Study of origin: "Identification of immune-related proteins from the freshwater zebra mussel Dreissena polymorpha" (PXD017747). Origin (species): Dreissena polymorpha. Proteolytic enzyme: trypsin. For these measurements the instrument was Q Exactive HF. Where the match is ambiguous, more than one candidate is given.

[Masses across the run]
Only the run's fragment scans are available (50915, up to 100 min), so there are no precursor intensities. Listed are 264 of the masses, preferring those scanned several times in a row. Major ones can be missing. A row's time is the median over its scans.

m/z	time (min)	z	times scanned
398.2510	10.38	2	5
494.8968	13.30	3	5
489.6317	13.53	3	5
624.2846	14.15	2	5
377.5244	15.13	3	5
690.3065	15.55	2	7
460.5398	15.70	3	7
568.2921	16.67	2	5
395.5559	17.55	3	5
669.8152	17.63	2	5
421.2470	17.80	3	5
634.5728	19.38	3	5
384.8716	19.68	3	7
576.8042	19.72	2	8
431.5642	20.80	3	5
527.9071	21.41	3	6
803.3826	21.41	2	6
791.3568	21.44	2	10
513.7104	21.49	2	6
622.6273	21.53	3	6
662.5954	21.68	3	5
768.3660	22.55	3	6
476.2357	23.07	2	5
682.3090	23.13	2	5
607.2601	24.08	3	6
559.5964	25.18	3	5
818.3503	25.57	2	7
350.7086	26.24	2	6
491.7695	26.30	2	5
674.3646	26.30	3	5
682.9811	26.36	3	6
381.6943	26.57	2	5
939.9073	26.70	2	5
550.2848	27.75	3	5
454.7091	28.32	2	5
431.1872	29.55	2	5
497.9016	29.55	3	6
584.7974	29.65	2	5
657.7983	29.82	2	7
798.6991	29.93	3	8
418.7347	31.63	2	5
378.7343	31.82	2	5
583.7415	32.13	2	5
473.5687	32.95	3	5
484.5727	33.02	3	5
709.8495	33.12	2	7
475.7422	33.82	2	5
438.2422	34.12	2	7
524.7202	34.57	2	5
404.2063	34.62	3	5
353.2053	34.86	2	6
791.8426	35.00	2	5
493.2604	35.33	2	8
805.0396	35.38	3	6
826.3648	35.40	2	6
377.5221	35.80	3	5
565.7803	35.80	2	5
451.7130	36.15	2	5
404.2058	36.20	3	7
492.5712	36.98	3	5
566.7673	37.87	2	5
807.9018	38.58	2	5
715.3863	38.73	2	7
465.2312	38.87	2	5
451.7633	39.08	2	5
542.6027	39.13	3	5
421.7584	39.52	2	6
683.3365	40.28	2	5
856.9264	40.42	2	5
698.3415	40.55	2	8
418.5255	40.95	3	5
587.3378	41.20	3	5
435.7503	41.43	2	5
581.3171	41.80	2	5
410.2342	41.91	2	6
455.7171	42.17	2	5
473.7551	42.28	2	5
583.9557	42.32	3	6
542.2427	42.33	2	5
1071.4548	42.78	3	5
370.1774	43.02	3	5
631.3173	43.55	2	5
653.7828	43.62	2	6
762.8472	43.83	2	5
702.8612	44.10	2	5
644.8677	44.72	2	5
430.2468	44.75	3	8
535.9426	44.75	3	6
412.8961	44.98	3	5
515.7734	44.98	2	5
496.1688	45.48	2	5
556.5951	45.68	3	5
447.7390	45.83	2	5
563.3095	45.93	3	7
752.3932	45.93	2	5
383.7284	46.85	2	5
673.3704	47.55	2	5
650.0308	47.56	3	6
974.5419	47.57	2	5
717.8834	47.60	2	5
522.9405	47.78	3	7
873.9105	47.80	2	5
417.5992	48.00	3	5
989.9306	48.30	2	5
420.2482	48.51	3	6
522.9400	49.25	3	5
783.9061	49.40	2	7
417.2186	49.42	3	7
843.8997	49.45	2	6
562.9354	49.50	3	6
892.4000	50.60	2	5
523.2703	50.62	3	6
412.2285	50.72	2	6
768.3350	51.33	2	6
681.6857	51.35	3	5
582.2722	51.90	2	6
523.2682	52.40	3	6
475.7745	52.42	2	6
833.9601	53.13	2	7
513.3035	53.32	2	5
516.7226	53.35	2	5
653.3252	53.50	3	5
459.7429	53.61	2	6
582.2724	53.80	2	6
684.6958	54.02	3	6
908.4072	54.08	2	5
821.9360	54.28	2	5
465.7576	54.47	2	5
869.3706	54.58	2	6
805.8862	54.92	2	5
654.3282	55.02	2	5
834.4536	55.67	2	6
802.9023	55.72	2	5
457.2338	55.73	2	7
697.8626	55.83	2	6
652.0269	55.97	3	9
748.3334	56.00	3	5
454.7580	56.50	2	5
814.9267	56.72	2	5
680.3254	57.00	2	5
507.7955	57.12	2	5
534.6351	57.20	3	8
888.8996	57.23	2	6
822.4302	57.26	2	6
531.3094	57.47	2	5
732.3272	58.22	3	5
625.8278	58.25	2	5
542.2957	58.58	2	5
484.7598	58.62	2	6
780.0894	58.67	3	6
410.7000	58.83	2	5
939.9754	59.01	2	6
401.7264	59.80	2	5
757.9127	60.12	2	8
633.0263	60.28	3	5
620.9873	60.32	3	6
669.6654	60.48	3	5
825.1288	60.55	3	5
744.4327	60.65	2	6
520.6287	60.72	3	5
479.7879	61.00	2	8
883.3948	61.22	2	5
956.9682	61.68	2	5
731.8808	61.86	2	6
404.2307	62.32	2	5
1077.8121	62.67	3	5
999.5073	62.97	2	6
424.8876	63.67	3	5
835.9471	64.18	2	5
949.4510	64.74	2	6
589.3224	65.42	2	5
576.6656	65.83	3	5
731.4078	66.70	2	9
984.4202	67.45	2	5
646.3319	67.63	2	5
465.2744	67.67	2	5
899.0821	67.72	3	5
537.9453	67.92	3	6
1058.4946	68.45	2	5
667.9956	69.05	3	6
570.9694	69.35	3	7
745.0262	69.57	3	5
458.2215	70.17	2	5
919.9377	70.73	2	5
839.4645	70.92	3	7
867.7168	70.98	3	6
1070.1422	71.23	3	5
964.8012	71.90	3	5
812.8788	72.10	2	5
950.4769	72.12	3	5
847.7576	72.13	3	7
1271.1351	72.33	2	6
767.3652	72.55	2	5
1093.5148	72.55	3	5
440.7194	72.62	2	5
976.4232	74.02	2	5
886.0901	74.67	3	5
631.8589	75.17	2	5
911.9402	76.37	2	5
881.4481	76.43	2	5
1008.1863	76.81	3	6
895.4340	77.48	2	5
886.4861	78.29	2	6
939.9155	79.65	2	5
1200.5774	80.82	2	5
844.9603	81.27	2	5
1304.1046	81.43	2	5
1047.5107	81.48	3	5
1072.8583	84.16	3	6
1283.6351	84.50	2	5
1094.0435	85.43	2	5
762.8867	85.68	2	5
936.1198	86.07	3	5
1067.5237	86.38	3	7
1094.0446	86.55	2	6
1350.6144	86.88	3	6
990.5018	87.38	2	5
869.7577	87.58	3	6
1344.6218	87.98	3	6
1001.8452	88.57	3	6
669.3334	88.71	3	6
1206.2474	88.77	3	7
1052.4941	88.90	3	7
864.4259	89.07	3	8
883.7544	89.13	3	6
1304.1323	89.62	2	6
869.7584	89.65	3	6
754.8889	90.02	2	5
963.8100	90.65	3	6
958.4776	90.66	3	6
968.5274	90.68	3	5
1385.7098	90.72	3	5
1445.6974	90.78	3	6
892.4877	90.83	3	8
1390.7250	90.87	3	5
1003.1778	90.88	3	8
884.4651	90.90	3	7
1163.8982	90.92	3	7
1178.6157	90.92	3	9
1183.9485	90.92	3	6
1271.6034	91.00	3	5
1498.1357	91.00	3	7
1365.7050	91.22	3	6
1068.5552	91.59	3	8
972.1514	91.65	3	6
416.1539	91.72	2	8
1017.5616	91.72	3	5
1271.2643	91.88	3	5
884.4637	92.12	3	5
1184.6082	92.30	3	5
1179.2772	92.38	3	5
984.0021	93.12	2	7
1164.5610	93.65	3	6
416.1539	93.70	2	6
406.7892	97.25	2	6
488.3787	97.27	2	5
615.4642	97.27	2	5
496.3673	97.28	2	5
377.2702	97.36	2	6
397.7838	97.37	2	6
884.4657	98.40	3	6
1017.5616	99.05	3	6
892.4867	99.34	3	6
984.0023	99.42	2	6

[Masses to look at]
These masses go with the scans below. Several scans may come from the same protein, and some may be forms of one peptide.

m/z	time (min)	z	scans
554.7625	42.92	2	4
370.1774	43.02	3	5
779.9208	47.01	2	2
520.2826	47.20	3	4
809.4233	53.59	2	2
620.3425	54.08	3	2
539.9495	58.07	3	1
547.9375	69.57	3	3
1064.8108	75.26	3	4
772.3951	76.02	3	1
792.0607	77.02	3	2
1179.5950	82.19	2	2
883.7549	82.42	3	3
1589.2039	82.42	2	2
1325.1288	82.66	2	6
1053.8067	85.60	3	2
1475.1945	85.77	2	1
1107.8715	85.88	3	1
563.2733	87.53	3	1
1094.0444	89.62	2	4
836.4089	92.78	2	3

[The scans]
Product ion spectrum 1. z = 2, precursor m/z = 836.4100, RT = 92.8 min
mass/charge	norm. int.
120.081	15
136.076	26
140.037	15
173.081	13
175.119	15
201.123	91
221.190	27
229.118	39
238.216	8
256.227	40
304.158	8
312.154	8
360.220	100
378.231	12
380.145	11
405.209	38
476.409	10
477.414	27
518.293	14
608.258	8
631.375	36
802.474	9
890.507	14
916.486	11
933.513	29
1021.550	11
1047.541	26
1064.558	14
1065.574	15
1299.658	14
Peptide: DLTDYMMK(carb)ILTER
Conf.: fairly confident
Close rivals: nothing close
Labelled peaks: Y immonium 136.076, y1 175.119, a2 201.123, b2 229.118, y2 304.158, b3-H2O 312.154, internal TDY 380.145, y3 405.209, y4 518.293, b5 608.258, y5 631.375, y6 802.474, y7-NH3 916.486, y7 933.513, y8-NH3 1047.541, y8 1064.558

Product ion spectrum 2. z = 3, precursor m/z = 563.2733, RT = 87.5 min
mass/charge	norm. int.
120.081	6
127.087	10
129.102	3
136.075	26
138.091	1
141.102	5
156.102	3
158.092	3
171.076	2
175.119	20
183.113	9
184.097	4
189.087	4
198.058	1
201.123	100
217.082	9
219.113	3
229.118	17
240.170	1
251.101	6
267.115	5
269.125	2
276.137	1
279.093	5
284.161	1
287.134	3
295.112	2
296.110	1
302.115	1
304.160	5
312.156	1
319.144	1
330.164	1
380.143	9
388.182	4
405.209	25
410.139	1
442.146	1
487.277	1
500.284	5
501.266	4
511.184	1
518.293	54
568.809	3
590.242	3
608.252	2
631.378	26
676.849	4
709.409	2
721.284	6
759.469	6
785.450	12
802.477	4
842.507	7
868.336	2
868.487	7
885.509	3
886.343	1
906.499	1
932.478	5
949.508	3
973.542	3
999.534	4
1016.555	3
Against scan 1, the neutral mass is about 15.99 Da heavier. The peaks in common include scan 1's b2, b5, y1, y2, y3, y4, y5 and y6. Shifted by that mass: that scan's y7 to 949.508.
Peptide: DLTDYMM(ox)K(carb)ILTER
Conf.: fairly confident
Close rivals: nothing close
Labelled peaks: Y immonium 136.075, y1-NH3 158.092, y1 175.119, internal TD-CO 189.087, a2 201.123, internal TD 217.082, b2 229.118, internal YM-CO 267.115, y2-NH3 287.134, internal YM 295.112, y2 304.160, b3-H2O 312.156, internal M(ox)K(carb) 319.144, b3 330.164, internal TDY 380.143, y3-NH3 388.182, y3 405.209, internal DYM 410.139, internal YMM(ox) 442.146, y4-H2O 500.284, y4-NH3 501.266, internal TDYM 511.184, y4 518.293, b5-H2O 590.242, b5 608.252, y5 631.378, b6-H2O 721.284, y6-NH3 785.450, y6 802.477, y7-CH4SO 885.509, b7 886.343, y7-NH3 932.478, y7 949.508, y8-CH4SO 1016.555

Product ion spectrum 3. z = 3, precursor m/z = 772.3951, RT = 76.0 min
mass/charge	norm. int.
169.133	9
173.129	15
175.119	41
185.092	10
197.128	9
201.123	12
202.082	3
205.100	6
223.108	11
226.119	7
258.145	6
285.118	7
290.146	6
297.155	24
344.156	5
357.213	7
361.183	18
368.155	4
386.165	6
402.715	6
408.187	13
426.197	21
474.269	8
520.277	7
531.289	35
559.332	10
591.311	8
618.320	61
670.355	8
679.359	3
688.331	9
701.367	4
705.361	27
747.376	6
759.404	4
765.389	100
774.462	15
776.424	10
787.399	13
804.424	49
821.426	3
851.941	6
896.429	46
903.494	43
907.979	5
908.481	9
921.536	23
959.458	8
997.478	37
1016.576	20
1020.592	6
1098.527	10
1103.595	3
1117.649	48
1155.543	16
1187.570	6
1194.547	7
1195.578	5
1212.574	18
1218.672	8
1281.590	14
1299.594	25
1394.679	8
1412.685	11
Peptide: KDLYANVVLSGGTTMFSGIADR
Conf.: confident
Close rivals: nothing close
Labelled peaks: internal LS-CO 173.129, y1 175.119, internal LS 201.123, internal SGG 202.082, b2-H2O 226.119, internal LSG 258.145, y2 290.146, y3-NH3 344.156, b3 357.213, y3 361.183, b7++ 402.715, y4 474.269, b4 520.277, y5 531.289, b5 591.311, y6 618.320, b6-NH3 688.331, b14-H2O++ 701.367, b6 705.361, y7-H2O 747.376, y7 765.389, a7 776.424, b7-NH3 787.399, b7 804.424, y8 896.429, b8 903.494, y9 997.478, b9 1016.576, y10 1098.527, y11 1155.543, y12-H2O 1194.547, y12 1212.574, y13-H2O 1281.590, y13 1299.594, y14-H2O 1394.679, y14 1412.685

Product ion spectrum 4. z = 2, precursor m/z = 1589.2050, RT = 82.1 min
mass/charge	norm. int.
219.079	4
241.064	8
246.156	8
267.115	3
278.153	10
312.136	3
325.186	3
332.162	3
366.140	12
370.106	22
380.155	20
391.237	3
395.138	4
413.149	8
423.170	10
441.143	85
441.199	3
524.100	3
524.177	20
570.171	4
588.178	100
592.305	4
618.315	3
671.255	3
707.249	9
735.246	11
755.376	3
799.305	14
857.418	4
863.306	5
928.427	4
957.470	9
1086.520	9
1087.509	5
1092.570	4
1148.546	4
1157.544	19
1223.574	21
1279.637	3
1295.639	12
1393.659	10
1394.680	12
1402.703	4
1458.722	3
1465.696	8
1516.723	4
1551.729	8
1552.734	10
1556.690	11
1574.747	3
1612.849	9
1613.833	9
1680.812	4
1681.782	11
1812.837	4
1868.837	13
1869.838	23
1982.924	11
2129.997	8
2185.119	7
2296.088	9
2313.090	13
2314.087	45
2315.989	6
Peptide: not identified

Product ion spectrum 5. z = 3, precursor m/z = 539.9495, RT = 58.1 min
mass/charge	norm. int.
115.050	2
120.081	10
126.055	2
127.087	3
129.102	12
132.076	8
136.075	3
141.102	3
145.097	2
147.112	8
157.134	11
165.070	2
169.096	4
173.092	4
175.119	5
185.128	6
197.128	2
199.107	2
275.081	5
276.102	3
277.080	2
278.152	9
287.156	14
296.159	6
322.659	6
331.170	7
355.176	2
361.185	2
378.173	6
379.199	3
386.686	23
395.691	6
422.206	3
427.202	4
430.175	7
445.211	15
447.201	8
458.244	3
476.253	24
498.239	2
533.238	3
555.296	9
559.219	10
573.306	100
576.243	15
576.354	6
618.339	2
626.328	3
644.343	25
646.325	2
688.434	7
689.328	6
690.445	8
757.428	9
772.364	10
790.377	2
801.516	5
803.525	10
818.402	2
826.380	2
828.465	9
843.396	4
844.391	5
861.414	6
Peptide: M(ox)QK(carb)EITALAPPTMK
Conf.: fairly confident
Close rivals: nothing close
Labelled peaks: y1-H2O 129.102, internal AP-CO 141.102, internal TA-CO 145.097, y1 147.112, internal AL-CO 157.134, internal AP 169.096, internal TA 173.092, internal AL 185.128, internal PT 199.107, b2 276.102, y2 278.152, y5++ 287.156, internal PPT 296.159, y3-H2O 361.185, y3 379.199, b6-H2O++ 386.686, b6++ 395.691, b7-H2O++ 422.206, internal PPTM 427.202, b3-NH3 430.175, b3 447.201, y4-H2O 458.244, y4 476.253, y5-H2O 555.296, b4-NH3 559.219, y5 573.306, b4 576.243, y6-H2O 626.328, y6 644.343, b5 689.328, y7 757.428, b6-H2O 772.364, b6 790.377, y8 828.465, b7-H2O 843.396, b7-NH3 844.391, b7 861.414

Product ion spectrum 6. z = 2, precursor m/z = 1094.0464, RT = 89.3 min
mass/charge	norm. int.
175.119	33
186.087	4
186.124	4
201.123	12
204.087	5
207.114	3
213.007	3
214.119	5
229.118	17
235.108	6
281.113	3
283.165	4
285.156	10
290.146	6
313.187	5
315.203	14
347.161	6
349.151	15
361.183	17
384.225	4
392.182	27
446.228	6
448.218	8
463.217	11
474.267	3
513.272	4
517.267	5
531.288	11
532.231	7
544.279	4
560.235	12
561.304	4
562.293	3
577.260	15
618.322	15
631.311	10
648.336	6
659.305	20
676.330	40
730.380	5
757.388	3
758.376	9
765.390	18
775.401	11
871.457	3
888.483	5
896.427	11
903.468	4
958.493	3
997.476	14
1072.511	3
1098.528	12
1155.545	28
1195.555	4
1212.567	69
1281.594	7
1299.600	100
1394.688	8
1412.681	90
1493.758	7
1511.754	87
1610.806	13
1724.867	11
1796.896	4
Against scan 3, this peptide measures about 128.09 Da lighter. The peaks in common include scan 3's y7, y8, y9, y10, y11, y12, y13 and y14. Shifted by that mass: scan 3's b4 to 392.182 (b3 here), b5 to 463.217 (b4 here), b7 to 676.330 (b6 here), b8 to 775.401 (b7 here), b9 to 888.483 (b8 here).
Peptide: DLYANVVLSGGTTMFSGIADR
Conf.: confident
Close rivals: nothing close
Labelled peaks: y1 175.119, internal AN 186.087, internal NV-CO 186.124, a2 201.123, internal YA-CO 207.114, internal NV 214.119, b2 229.118, internal YA 235.108, internal ANV 285.156, y2 290.146, internal NVV 313.187, internal YAN 349.151, y3 361.183, internal ANVV 384.225, b3 392.182, internal YANV 448.218, b4 463.217, y4 474.267, y5 531.288, b5-NH3 560.235, b5 577.260, y6 618.322, a6 648.336, b6-NH3 659.305, b6 676.330, b7-H2O 757.388, b7-NH3 758.376, y7 765.390, b7 775.401, b8-NH3 871.457, b8 888.483, y8 896.427, b9-NH3 958.493, y9 997.476, y10 1098.528, y11 1155.545, y12 1212.567, y13-H2O 1281.594, y13 1299.600, y14 1412.681, y15 1511.754, y16 1610.806, y17 1724.867

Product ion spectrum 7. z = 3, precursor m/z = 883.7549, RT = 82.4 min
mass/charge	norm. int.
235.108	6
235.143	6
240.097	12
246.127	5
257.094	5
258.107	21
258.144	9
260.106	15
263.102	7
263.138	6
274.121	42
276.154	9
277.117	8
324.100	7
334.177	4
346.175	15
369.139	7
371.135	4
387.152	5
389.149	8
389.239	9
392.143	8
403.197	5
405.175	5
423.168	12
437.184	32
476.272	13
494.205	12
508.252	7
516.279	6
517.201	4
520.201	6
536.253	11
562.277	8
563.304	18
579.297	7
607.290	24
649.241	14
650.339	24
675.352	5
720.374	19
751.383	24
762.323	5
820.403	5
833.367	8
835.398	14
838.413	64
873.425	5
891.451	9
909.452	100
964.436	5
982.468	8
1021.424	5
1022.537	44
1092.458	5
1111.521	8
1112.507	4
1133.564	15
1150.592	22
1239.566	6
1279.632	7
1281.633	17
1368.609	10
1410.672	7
Peptide: LC(cam)YVALDFEQEMQIASTSSSLEK
Conf.: confident
Close rivals: nothing close
Labelled peaks: internal DF-CO 235.108, internal YV-CO 235.143, internal EQ-H2O 240.097, a2 246.127, internal EQ 258.107, y2-H2O 258.144, internal MQ 260.106, internal DF 263.102, internal YV 263.138, b2 274.121, y2 276.154, internal FE 277.117, internal C(cam)Y 324.100, internal YVA 334.177, internal EQE-H2O 369.139, internal QEM-H2O 371.135, internal EQE 387.152, internal QEM 389.149, y3 389.239, internal DFE 392.143, internal FEQ 405.175, internal C(cam)YV 423.168, b3 437.184, y4 476.272, internal C(cam)YVA 494.205, internal DFEQ 520.201, b4 536.253, y5 563.304, a5 579.297, b5 607.290, y6 650.339, b6 720.374, y7 751.383, y8-H2O 820.403, b7 835.398, y8 838.413, y9 909.452, b8 982.468, y10 1022.537, b9 1111.521, y11-NH3 1133.564, y11 1150.592, b10 1239.566, y12 1281.633, b11 1368.609, y13 1410.672

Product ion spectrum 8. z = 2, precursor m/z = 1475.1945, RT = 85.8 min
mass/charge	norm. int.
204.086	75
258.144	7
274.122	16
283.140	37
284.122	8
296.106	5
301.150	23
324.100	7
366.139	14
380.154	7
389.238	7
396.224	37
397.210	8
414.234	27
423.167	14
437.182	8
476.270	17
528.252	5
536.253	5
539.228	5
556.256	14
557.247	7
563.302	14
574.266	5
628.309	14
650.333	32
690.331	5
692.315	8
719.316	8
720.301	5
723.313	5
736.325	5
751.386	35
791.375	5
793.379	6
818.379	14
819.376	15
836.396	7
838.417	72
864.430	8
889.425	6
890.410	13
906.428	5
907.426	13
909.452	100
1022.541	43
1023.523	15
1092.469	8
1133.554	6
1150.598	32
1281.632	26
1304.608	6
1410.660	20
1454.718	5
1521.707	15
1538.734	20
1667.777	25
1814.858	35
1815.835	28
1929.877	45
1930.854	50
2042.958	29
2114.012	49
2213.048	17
Compared with scan 7, this peptide measures about 300.13 Da heavier. Recurring here: scan 7's y6, y7, y8, y9, y10, y11, y12 and y13. Moved by the same mass: that scan's b2 to 574.266 (b4 here), b4 to 836.396 (b6 here), b5 to 907.426 (b7 here).
Peptide: EK(carb)LC(cam)YVALDFEQEMQIASTSSSLEK
Conf.: fairly confident
Close rivals: nothing close
Labelled peaks: y2-H2O 258.144, internal LC(cam) 274.122, b2-H2O 283.140, b2-NH3 284.122, internal C(cam)Y-CO 296.106, b2 301.150, internal C(cam)Y 324.100, y3 389.238, b3-H2O 396.224, b3-NH3 397.210, b3 414.234, internal C(cam)YV 423.167, internal LC(cam)Y 437.182, y4 476.270, internal LC(cam)YV 536.253, b4-H2O 556.256, b4-NH3 557.247, y5 563.302, b4 574.266, y6 650.333, b5-H2O 719.316, b5-NH3 720.301, y7 751.386, b6-H2O 818.379, b6-NH3 819.376, b6 836.396, y8 838.417, b7-H2O 889.425, b7-NH3 890.410, b7 907.426, y9 909.452, y10 1022.541, y11-NH3 1133.554, y11 1150.598, y12 1281.632, y13 1410.660, b12-H2O 1521.707, y14 1538.734, y15 1667.777, y16 1814.858, y17 1929.877, y18 2042.958, y19 2114.012, y20 2213.048

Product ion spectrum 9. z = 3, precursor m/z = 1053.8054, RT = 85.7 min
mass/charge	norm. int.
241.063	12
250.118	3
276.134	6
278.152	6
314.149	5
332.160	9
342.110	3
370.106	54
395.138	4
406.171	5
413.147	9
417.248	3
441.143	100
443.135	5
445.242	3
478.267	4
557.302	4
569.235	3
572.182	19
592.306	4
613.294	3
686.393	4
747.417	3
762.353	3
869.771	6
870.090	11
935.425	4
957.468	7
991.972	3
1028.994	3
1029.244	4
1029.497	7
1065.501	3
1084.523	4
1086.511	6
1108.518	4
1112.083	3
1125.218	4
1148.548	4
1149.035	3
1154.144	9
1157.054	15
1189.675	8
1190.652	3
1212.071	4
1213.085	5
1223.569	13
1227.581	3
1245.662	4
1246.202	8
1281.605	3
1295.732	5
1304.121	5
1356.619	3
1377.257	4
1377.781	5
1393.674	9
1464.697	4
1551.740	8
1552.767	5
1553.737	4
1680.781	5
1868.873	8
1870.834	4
Peptide: C(pyrocam)PEAMFQPSFLGMESAGIHETTYNSIMK
Conf.: leaning
Close rivals: nothing close
Labelled peaks: b2 241.063, internal FQ 276.134, y2 278.152, internal PSF-H2O 314.149, internal PSF 332.160, a3 342.110, b3 370.106, a4 413.147, b4 441.143, internal PSFL 445.242, y4 478.267, b5 572.182, y5 592.306, y8 957.468, y9 1086.511, y20++ 1108.518, y21++ 1157.054, y22-H2O++ 1212.071, y10 1223.569, y12 1393.674, y14 1551.740, y15 1680.781

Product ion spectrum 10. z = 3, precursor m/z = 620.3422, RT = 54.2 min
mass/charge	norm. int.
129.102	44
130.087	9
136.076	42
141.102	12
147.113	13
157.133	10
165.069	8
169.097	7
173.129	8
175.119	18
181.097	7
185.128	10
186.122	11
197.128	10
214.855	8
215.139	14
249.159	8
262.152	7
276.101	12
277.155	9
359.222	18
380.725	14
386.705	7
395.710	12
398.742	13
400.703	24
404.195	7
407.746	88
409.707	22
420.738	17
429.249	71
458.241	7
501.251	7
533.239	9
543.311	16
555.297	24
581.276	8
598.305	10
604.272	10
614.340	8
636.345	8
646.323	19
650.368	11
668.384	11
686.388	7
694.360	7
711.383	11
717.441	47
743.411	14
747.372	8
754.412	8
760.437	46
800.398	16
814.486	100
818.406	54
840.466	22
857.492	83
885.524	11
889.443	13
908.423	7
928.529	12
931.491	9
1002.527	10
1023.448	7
Peptide: M(ox)QKEITALAPPTMK(carb)IK
Conf.: fairly confident
Close rivals: nothing close
Labelled peaks: y1-H2O 129.102, y1-NH3 130.087, internal AP-CO 141.102, y1 147.113, internal AL-CO 157.133, internal AP 169.097, internal AL 185.128, internal IT-H2O 197.128, internal IT 215.139, b2 276.101, y6++ 380.725, b7-H2O++ 400.703, b3 404.195, b7++ 409.707, y7-NH3++ 420.738, y7++ 429.249, internal PTMK(carb) 501.251, b4 533.239, internal PPTMK(carb) 598.305, parent-H2O+++ 614.340, b5 646.323, internal PPTMK(carb)I 711.383, y6-NH3 743.411, b6 747.372, b7-CH4SO 754.412, y6 760.437, b7-H2O 800.398, b7 818.406, y7-NH3 840.466, y7 857.492, y8 928.529, b8 931.491, b9 1002.527

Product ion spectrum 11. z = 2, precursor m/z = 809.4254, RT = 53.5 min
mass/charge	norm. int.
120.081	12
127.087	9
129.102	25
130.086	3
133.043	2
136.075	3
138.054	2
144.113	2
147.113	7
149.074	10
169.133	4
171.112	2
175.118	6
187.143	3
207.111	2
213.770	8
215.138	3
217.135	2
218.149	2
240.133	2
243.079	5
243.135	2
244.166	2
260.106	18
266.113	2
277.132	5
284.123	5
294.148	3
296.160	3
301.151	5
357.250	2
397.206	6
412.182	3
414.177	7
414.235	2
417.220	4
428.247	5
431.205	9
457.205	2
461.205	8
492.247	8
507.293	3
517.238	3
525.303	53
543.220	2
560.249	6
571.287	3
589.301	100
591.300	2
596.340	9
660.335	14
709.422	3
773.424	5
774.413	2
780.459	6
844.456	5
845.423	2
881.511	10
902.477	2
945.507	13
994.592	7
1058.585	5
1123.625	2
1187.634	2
Peptide: MQK(carb)EITALAPPTM(ox)K
Conf.: fairly confident
Close rivals: nothing close
Labelled peaks: y1-H2O 129.102, y1-NH3 130.086, y1 147.113, internal IT-CO 187.143, internal IT 215.138, b2-NH3 243.079, internal EI 243.135, b2 260.106, y2 294.148, internal PPT 296.160, internal K(carb)E 301.151, b3-NH3 414.177, internal K(carb)EI 414.235, y4-CH4SO 428.247, b3 431.205, y4 492.247, y5-CH4SO 525.303, b4-NH3 543.220, b4 560.249, y5-H2O 571.287, y5 589.301, y6-CH4SO 596.340, y6 660.335, y7-CH4SO 709.422, y7 773.424, y8-CH4SO 780.459, y8 844.456, b7 845.423, y9-CH4SO 881.511, y9 945.507, y10-CH4SO 994.592, y10 1058.585, y11 1187.634

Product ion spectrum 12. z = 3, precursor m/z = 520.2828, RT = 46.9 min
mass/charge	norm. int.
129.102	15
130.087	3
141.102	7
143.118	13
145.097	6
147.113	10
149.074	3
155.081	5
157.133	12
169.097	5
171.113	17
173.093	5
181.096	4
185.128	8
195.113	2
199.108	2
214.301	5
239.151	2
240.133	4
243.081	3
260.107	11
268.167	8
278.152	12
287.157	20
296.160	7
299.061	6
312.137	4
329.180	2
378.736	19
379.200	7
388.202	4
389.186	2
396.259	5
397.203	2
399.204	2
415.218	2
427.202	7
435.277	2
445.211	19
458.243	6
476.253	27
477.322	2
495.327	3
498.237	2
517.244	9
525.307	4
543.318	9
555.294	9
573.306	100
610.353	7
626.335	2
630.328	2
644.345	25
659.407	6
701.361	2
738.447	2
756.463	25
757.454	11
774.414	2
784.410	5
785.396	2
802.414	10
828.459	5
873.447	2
Compared with scan 5, the neutral mass is about 59.00 Da lighter. Shared peaks include scan 5's y1, y2, y3, y4, y5, y5++, y6 and y8. Shifted by that mass: scan 5's b3 to 388.202, b4 to 517.244, b5 to 630.328, b7 to 802.414.
Peptide: MQKEITALAPPTMK
Conf.: confident
Close rivals: nothing close
Labelled peaks: y1-H2O 129.102, y1-NH3 130.087, internal AP-CO 141.102, internal TA-CO 145.097, y1 147.113, internal TA-H2O 155.081, internal AL-CO 157.133, internal AP 169.097, internal PT-CO 171.113, internal TA 173.093, y3-H2O++ 181.096, internal AL 185.128, internal PP 195.113, internal PT 199.108, b2-NH3 243.081, b2 260.107, y2 278.152, y5++ 287.157, internal PPT 296.160, y3 379.200, b3 388.202, internal EITA 415.218, internal PPTM 427.202, y4-H2O 458.243, y4 476.253, b4 517.244, y5-H2O 555.294, y5 573.306, y6-H2O 626.335, b5 630.328, y6 644.345, a7 774.414, b7-H2O 784.410, b7-NH3 785.396, b7 802.414, y8 828.459

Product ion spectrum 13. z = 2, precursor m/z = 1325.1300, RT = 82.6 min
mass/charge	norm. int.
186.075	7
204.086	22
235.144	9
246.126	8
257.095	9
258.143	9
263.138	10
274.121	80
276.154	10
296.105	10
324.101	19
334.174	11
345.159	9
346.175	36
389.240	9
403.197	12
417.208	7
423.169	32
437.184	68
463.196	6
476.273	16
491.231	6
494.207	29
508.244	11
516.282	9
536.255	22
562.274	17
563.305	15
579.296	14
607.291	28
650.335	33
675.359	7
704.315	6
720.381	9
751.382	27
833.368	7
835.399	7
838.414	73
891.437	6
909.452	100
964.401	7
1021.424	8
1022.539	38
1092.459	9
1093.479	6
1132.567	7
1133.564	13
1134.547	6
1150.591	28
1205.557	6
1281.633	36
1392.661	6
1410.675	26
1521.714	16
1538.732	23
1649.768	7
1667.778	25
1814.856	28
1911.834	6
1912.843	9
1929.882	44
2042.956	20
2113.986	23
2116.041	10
Same neutral mass as scan 7, in a different charge state and at about the same time. Shared peaks include that scan's y6, y7, y8, y9, y10, y11, y12 and y13.
Peptide: LC(cam)YVALDFEQEMQIASTSSSLEK
Conf.: confident
Close rivals: nothing close
Labelled peaks: internal YV-CO 235.144, a2 246.126, y2-H2O 258.143, internal YV 263.138, b2 274.121, y2 276.154, internal C(cam)Y-CO 296.105, internal C(cam)Y 324.101, internal YVA 334.174, y3 389.240, internal C(cam)YV 423.169, b3 437.184, y4 476.273, internal C(cam)YVA 494.207, b4 536.255, y5 563.305, a5 579.296, b5 607.291, y6 650.335, b6 720.381, y7 751.382, b7 835.399, y8 838.414, y9-H2O 891.437, y9 909.452, y10 1022.539, y11-H2O 1132.567, y11-NH3 1133.564, y11 1150.591, y12 1281.633, y13-H2O 1392.661, y13 1410.675, y14-NH3 1521.714, y14 1538.732, y15-H2O 1649.768, y15 1667.778, y16 1814.856, y17-NH3 1912.843, y17 1929.882, y18 2042.956, y19 2113.986

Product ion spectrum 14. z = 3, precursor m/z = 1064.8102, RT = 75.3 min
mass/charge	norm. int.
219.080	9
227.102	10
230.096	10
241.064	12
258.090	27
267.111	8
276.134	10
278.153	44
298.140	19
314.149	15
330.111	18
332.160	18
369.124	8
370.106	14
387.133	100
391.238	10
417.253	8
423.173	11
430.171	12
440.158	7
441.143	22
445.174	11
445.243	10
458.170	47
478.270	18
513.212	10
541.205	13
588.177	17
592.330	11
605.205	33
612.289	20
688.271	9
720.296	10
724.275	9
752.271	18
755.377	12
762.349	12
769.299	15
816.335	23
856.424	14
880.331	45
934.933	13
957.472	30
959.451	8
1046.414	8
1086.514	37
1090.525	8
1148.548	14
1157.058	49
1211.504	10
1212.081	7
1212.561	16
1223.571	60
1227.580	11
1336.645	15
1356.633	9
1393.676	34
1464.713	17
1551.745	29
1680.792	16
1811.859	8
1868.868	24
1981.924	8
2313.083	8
Peptide: C(cam)PEAM(ox)FQPSFLGMESAGIHETTYNSIMK
Conf.: confident
Close rivals: nothing close
Labelled peaks: internal AM(ox) 219.080, internal PE 227.102, a2 230.096, b2 258.090, internal HE 267.111, internal FQ 276.134, y2 278.153, internal PEA 298.140, internal PSF-H2O 314.149, internal PSF 332.160, b3-H2O 369.124, b3 387.133, y3 391.238, internal M(ox)FQ 423.173, b4-H2O 440.158, internal PEAM(ox) 445.174, internal PSFL 445.243, b4 458.170, y4 478.270, b5-CH4SO 541.205, b5 605.205, y10++ 612.289, b6-CH4SO 688.271, a6 724.275, b6 752.271, y6 755.377, b7-CH4SO 816.335, y7 856.424, b7 880.331, y17++ 934.933, y8 957.472, b9-H2O 1046.414, y9 1086.514, y21++ 1157.058, y22-H2O++ 1212.081, y22-NH3++ 1212.561, y10 1223.571, y11 1336.645, y12 1393.676, y13 1464.713, y14 1551.745, y15 1680.792, y18 1981.924, y21 2313.083

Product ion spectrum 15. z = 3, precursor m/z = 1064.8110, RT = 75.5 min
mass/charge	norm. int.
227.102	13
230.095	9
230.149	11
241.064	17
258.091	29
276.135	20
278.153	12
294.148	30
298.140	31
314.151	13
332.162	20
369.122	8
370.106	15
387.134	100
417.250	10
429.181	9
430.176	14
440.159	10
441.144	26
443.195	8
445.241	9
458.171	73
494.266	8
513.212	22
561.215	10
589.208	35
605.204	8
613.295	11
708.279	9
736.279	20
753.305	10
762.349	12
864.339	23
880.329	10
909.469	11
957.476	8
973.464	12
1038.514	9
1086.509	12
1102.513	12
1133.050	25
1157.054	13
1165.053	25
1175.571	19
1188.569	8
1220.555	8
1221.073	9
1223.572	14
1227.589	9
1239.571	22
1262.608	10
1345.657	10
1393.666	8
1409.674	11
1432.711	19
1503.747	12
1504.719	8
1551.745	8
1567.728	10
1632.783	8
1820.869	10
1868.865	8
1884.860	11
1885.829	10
Same precursor as scan 14 and at about the same time. A modification may sit on another residue here, which would move the fragments between the two sites. Recurring here: that scan's b2, b3 and b4.
Peptide: C(cam)PEAMFQPSFLGMESAGIHETTYNSIM(ox)K
Conf.: confident
Close rivals: nothing close
Labelled peaks: internal PE 227.102, a2 230.095, y2-CH4SO 230.149, b2 258.091, internal FQ 276.135, y2 294.148, internal PEA 298.140, internal PSF-H2O 314.151, internal PSF 332.162, b3-H2O 369.122, b3 387.134, internal PEAM 429.181, a4 430.176, b4-H2O 440.159, b4 458.171, y4 494.266, a5 561.215, b5 589.208, b6 736.279, b7 864.339, y8-CH4SO 909.469, y8 973.464, y9-CH4SO 1038.514, y9 1102.513, y21-CH4SO++ 1133.050, y21++ 1165.053, y10-CH4SO 1175.571, y22-NH3++ 1220.555, y10 1239.571, y12 1409.674, y14-CH4SO 1503.747, y14 1567.728, y15-CH4SO 1632.783, y17 1884.860

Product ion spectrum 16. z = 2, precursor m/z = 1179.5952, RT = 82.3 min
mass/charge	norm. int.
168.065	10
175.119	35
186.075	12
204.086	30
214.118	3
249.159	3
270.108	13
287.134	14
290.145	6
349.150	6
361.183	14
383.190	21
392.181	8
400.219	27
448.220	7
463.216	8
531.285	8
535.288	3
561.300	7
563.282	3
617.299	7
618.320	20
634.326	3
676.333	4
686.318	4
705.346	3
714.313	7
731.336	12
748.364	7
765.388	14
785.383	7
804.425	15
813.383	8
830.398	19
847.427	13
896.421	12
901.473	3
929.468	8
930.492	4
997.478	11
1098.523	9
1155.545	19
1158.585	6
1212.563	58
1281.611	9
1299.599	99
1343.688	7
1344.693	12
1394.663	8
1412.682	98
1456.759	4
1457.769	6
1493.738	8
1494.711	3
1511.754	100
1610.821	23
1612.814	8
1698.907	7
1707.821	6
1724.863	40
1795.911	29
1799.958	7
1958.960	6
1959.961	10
Against scan 3, the neutral mass is about 43.01 Da heavier. The peaks in common include that scan's y7, y8, y9, y10, y11, y12, y13 and y14. Shifted by that mass: that scan's b3 to 400.219, b4 to 563.282, b5 to 634.326, b6 to 748.364, b7 to 847.427.
Peptide: K(carb)DLYANVVLSGGTTMFSGIADR
Conf.: fairly confident
Close rivals: nothing close
Labelled peaks: y1 175.119, internal NV 214.118, b2-NH3 270.108, b2 287.134, y2 290.145, internal YAN 349.150, y3 361.183, b3-NH3 383.190, internal DLY 392.181, b3 400.219, internal YANV 448.220, internal DLYA 463.216, y5 531.285, a4 535.288, b4 563.282, b5-NH3 617.299, y6 618.320, b5 634.326, b6-NH3 731.336, b6 748.364, y7 765.388, b7-NH3 830.398, b7 847.427, y8 896.421, b8-NH3 929.468, y9 997.478, y10 1098.523, y11 1155.545, y12 1212.563, y13 1299.599, b13-H2O 1343.688, y14-H2O 1394.663, y14 1412.682, y15-H2O 1493.738, y15-NH3 1494.711, y15 1511.754, y16 1610.821, y17-NH3 1707.821, y17 1724.863, y18 1795.911, y19 1958.960, y19 isotope 1959.961

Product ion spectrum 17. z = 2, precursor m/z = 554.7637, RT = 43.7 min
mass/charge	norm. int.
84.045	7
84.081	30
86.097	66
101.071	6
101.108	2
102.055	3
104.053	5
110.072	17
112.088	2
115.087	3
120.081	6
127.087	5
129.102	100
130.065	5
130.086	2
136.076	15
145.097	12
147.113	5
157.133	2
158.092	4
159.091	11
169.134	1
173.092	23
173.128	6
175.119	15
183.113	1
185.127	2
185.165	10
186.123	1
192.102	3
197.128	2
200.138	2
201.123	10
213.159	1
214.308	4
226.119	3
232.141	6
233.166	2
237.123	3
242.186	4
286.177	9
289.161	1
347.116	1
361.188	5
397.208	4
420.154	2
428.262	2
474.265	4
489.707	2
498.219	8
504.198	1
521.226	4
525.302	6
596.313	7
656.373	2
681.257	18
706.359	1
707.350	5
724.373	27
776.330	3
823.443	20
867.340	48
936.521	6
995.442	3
Peptide: IKWC(cam)C(cam)WR
Conf.: confident
Close rivals: nothing close
Labelled peaks: K-NH3 immonium 84.081, L/I immonium 86.097, K immonium 101.108, R-NH3 immonium 112.088, y1-NH3 158.092, W immonium 159.091, y1 175.119, b2 242.186, b3 428.262, y6-NH3++ 489.707, y6++ 498.219, y3-NH3 504.198, y3 521.226, y4 681.257, y5 867.340, y6 995.442

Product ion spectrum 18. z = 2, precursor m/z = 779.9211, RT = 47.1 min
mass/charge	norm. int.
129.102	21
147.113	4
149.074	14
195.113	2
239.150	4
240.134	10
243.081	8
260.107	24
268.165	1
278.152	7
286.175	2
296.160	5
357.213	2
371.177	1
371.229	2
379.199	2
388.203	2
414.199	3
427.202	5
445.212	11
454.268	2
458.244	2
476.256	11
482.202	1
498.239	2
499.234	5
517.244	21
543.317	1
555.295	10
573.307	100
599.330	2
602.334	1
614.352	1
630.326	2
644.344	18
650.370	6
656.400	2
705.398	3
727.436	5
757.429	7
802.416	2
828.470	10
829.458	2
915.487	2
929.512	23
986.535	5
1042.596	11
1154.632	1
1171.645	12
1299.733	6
The same neutral mass as scan 12, in a different charge state and at about the same time. Shared peaks include scan 12's b7, y1, y2, y3, y4, y5, y6 and y8.
Peptide: MQKEITALAPPTMK
Conf.: confident
Close rivals: nothing close
Labelled peaks: y1-H2O 129.102, y1 147.113, internal PP 195.113, b2-NH3 243.081, b2 260.107, internal ITA-H2O 268.165, y2 278.152, internal ITA 286.175, internal PPT 296.160, internal TALA 357.213, b3-NH3 371.177, internal KEI 371.229, y3 379.199, b3 388.203, internal PPTM 427.202, y4-H2O 458.244, y4 476.256, b4-H2O 499.234, b4 517.244, y5-H2O 555.295, y5 573.307, a5 602.334, b5 630.326, y6 644.344, y12++ 650.370, y13-H2O++ 705.398, y7 757.429, b7 802.416, y8 828.470, b8 915.487, y9 929.512, b9 986.535, y10 1042.596, y11 1171.645, y12 1299.733

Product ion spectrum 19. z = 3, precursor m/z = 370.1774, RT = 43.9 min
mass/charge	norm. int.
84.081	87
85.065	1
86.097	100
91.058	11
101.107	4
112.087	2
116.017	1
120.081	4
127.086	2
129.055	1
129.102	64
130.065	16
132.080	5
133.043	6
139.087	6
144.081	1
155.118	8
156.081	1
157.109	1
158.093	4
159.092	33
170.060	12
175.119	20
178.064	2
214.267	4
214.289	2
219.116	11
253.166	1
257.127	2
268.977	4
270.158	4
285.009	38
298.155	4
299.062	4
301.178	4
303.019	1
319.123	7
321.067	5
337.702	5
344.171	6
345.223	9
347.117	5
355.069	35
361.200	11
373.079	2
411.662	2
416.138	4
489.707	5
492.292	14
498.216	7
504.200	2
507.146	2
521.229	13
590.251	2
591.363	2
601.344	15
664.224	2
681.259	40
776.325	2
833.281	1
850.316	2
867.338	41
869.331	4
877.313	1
Same neutral mass as scan 17, in a different charge state and at about the same time. Recurring here: scan 17's y1, y3, y4, y5 and y6++.
Peptide: IKWC(cam)C(cam)WR
Conf.: confident
Close rivals: nothing close
Labelled peaks: K-NH3 immonium 84.081, L/I immonium 86.097, K immonium 101.107, R-NH3 immonium 112.087, C(cam) immonium 133.043, y1-H2O 157.109, y1-NH3 158.093, W immonium 159.092, y1 175.119, y2-NH3 344.171, y2 361.200, y6-NH3++ 489.707, y6++ 498.216, y3-NH3 504.200, internal WC(cam)C(cam) 507.146, y3 521.229, y4 681.259, y5-NH3 850.316, y5 867.338

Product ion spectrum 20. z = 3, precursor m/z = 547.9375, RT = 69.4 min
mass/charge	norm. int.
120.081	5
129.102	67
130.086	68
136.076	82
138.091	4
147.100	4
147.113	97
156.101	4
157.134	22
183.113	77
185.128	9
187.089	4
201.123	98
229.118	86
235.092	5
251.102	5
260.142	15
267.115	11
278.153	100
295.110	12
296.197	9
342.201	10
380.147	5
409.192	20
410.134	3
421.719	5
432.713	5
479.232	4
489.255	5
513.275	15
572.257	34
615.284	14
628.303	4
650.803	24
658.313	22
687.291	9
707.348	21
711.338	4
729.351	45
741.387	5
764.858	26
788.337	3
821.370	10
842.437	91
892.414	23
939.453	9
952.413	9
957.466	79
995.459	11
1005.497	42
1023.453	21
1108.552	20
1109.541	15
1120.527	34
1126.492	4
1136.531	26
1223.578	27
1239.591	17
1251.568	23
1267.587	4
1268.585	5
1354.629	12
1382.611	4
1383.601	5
Peptide: LDLAGRDLTDYMMK
Conf.: confident
Close rivals: nothing close
Labelled peaks: y1-H2O 129.102, y1-NH3 130.086, Y immonium 136.076, y1 147.113, internal LA-CO 157.134, internal LA 185.128, a2 201.123, b2 229.118, y2-H2O 260.142, internal YM-CO 267.115, y2 278.153, internal YM 295.110, b3 342.201, internal TDY 380.147, y3 409.192, y4 572.257, y10++ 615.284, y11++ 650.803, y5 687.291, y12++ 707.348, b7 741.387, y13++ 764.858, y6 788.337

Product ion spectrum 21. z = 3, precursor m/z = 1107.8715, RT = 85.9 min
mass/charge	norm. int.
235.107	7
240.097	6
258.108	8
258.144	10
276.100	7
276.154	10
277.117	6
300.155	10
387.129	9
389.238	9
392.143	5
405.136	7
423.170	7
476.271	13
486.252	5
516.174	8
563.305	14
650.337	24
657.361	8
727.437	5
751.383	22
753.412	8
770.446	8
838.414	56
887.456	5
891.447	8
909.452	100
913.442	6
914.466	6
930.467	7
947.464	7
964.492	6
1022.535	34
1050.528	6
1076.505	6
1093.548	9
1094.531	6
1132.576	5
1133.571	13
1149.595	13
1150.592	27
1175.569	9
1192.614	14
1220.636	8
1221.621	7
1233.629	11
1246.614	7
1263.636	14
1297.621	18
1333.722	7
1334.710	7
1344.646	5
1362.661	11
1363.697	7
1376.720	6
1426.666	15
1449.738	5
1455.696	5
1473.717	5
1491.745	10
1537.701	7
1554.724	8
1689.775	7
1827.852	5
Against scan 8, this peptide measures about 372.22 Da heavier. Recurring here: that scan's y4, y5, y6, y7, y8, y9, y10 and y11.
Peptide: DIKEK(carb)LC(cam)YVALDFEQEM(ox)QIASTSSSLEK
Conf.: leaning
Close rivals: DIK(carb)EKLC(cam)YVALDFEQEM(ox)QIASTSSSLEK (doubtful)
Labelled peaks for the leading candidate: internal EQ-H2O 240.097, internal EQ 258.108, y2-H2O 258.144, internal M(ox)Q 276.100, y2 276.154, internal FE 277.117, internal ALD 300.155, y3 389.238, internal DFE 392.143, internal C(cam)YV 423.170, y4 476.271, b4 486.252, y5 563.305, y6 650.337, b5 657.361, y7 751.383, b6-NH3 753.412, b6 770.446, y8 838.414, y9-H2O 891.447, y9 909.452, b7-NH3 913.442, b7 930.467, y10 1022.535, b8-NH3 1076.505, b8 1093.548, y11-H2O 1132.576, y11-NH3 1133.571, y11 1150.592, b9-NH3 1175.569, b9 1192.614, y12-CH4SO 1233.629, b10-NH3 1246.614, b10 1263.636, y12 1297.621, b11 1376.720, y13 1426.666, b12-H2O 1473.717, b12 1491.745, y14-NH3 1537.701, y14 1554.724

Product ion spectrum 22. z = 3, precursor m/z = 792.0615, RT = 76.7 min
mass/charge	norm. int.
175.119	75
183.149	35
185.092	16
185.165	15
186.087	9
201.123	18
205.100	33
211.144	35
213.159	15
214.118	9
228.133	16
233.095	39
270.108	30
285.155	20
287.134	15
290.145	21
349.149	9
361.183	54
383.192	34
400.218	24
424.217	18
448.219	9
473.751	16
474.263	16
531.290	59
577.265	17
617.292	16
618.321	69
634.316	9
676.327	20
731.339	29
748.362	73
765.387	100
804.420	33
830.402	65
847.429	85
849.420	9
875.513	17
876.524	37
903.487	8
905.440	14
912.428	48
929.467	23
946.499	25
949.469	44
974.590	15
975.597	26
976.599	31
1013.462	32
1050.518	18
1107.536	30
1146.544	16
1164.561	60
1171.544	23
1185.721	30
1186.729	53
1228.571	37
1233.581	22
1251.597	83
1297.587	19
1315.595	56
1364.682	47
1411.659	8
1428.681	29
Compared with scan 16, this peptide measures about 15.99 Da heavier. The peaks in common include scan 16's b6, b7, y1, y2, y3, y5, y6 and y7. Moved by the same mass: that scan's y8 to 912.428, y9 to 1013.462, y11 to 1171.544, y12 to 1228.571, y13 to 1315.595.
Peptide: (carb)-KDLYANVVLSGGTTM(ox)FSGIADR
Conf.: tentative
Close rivals: K(carb)DLYANVVLSGGTTM(ox)FSGIADR (doubtful)
Labelled peaks for the leading candidate: y1 175.119, internal VL-CO 185.165, internal AN 186.087, internal LS 201.123, internal VL 213.159, internal NV 214.118, b2-NH3 270.108, internal ANV 285.155, b2 287.134, y2 290.145, internal YAN 349.149, y3 361.183, y7++ 383.192, b3 400.218, b7++ 424.217, internal YANV 448.219, b8++ 473.751, y4 474.263, y5 531.290, y11-H2O++ 577.265, b5-NH3 617.292, y6 618.321, b5 634.316, b6-NH3 731.339, b6 748.362, y7 765.387, b7-NH3 830.402, b7 847.429, y8 912.428, b8-NH3 929.467, b8 946.499, y9-CH4SO 949.469, y9 1013.462, y10-CH4SO 1050.518, y11-CH4SO 1107.536, y12-CH4SO 1164.561, y11 1171.544, y12 1228.571, y13-CH4SO 1251.597, y13-H2O 1297.587, y13 1315.595, y14-CH4SO 1364.682, y14-NH3 1411.659, y14 1428.681

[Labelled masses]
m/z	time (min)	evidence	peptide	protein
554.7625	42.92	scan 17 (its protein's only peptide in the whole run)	IKWC(cam)C(cam)WR	Uncharacterized protein (A0A9D4GIP1) (rests on one peptide)
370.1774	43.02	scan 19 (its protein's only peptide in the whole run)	IKWC(cam)C(cam)WR	Uncharacterized protein (A0A9D4GIP1) (rests on one peptide)
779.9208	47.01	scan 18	MQKEITALAPPTMK	Actin (A0A9D4QYS5)
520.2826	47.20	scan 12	MQKEITALAPPTMK	Actin (A0A9D4QYS5)
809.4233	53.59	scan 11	MQK(carb)EITALAPPTM(ox)K	Actin (A0A9D4QYS5)
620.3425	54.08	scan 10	M(ox)QKEITALAPPTMK(carb)IK	Actin (A0A9D4QYS5)
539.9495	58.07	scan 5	M(ox)QK(carb)EITALAPPTMK	Actin (A0A9D4QYS5)
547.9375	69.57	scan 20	LDLAGRDLTDYMMK	Actin (A0A9D4QYS5)
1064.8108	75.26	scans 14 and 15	C(cam)PEAMFQPSFLGMESAGIHETTYNSIM(ox)K	Actin (A0A9D4QYS5)
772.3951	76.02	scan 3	KDLYANVVLSGGTTMFSGIADR	Actin (A0A9D4QYS5)
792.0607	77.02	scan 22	(carb)-KDLYANVVLSGGTTM(ox)FSGIADR (site uncertain)	Actin (A0A9D4QYS5)
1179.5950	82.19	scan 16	K(carb)DLYANVVLSGGTTMFSGIADR	Actin (A0A9D4QYS5)
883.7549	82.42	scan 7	LC(cam)YVALDFEQEMQIASTSSSLEK	Actin (A0A9D4QYS5)
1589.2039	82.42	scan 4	not assigned	-
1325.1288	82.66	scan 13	LC(cam)YVALDFEQEMQIASTSSSLEK	Actin (A0A9D4QYS5)
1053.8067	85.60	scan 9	C(pyrocam)PEAMFQPSFLGMESAGIHETTYNSIMK (uncertain)	Actin (A0A9D4QYS5), if the peptide is right
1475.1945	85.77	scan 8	EK(carb)LC(cam)YVALDFEQEMQIASTSSSLEK	Actin (A0A9D4QYS5)
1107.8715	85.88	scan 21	DIKEK(carb)LC(cam)YVALDFEQEM(ox)QIASTSSSLEK (site uncertain)	Actin (A0A9D4QYS5)
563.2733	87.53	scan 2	DLTDYMM(ox)K(carb)ILTER	Actin (A0A9D4QYS5)
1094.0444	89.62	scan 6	DLYANVVLSGGTTMFSGIADR	Actin (A0A9D4QYS5)
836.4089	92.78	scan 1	DLTDYMMK(carb)ILTER	Actin (A0A9D4QYS5)

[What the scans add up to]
- Scans 1, 2, 3, 5, 6, 7, 8, 10, 11, 12, 13, 14, 15, 16, 18, 20, 21 and 22: 10 peptides of Actin (DPMN_090958, A0A9D4QYS5). These scans cover residues 179-197, 212-239, 258-285 and 292-329 of its 376 residues. Scan 9 may belong here too.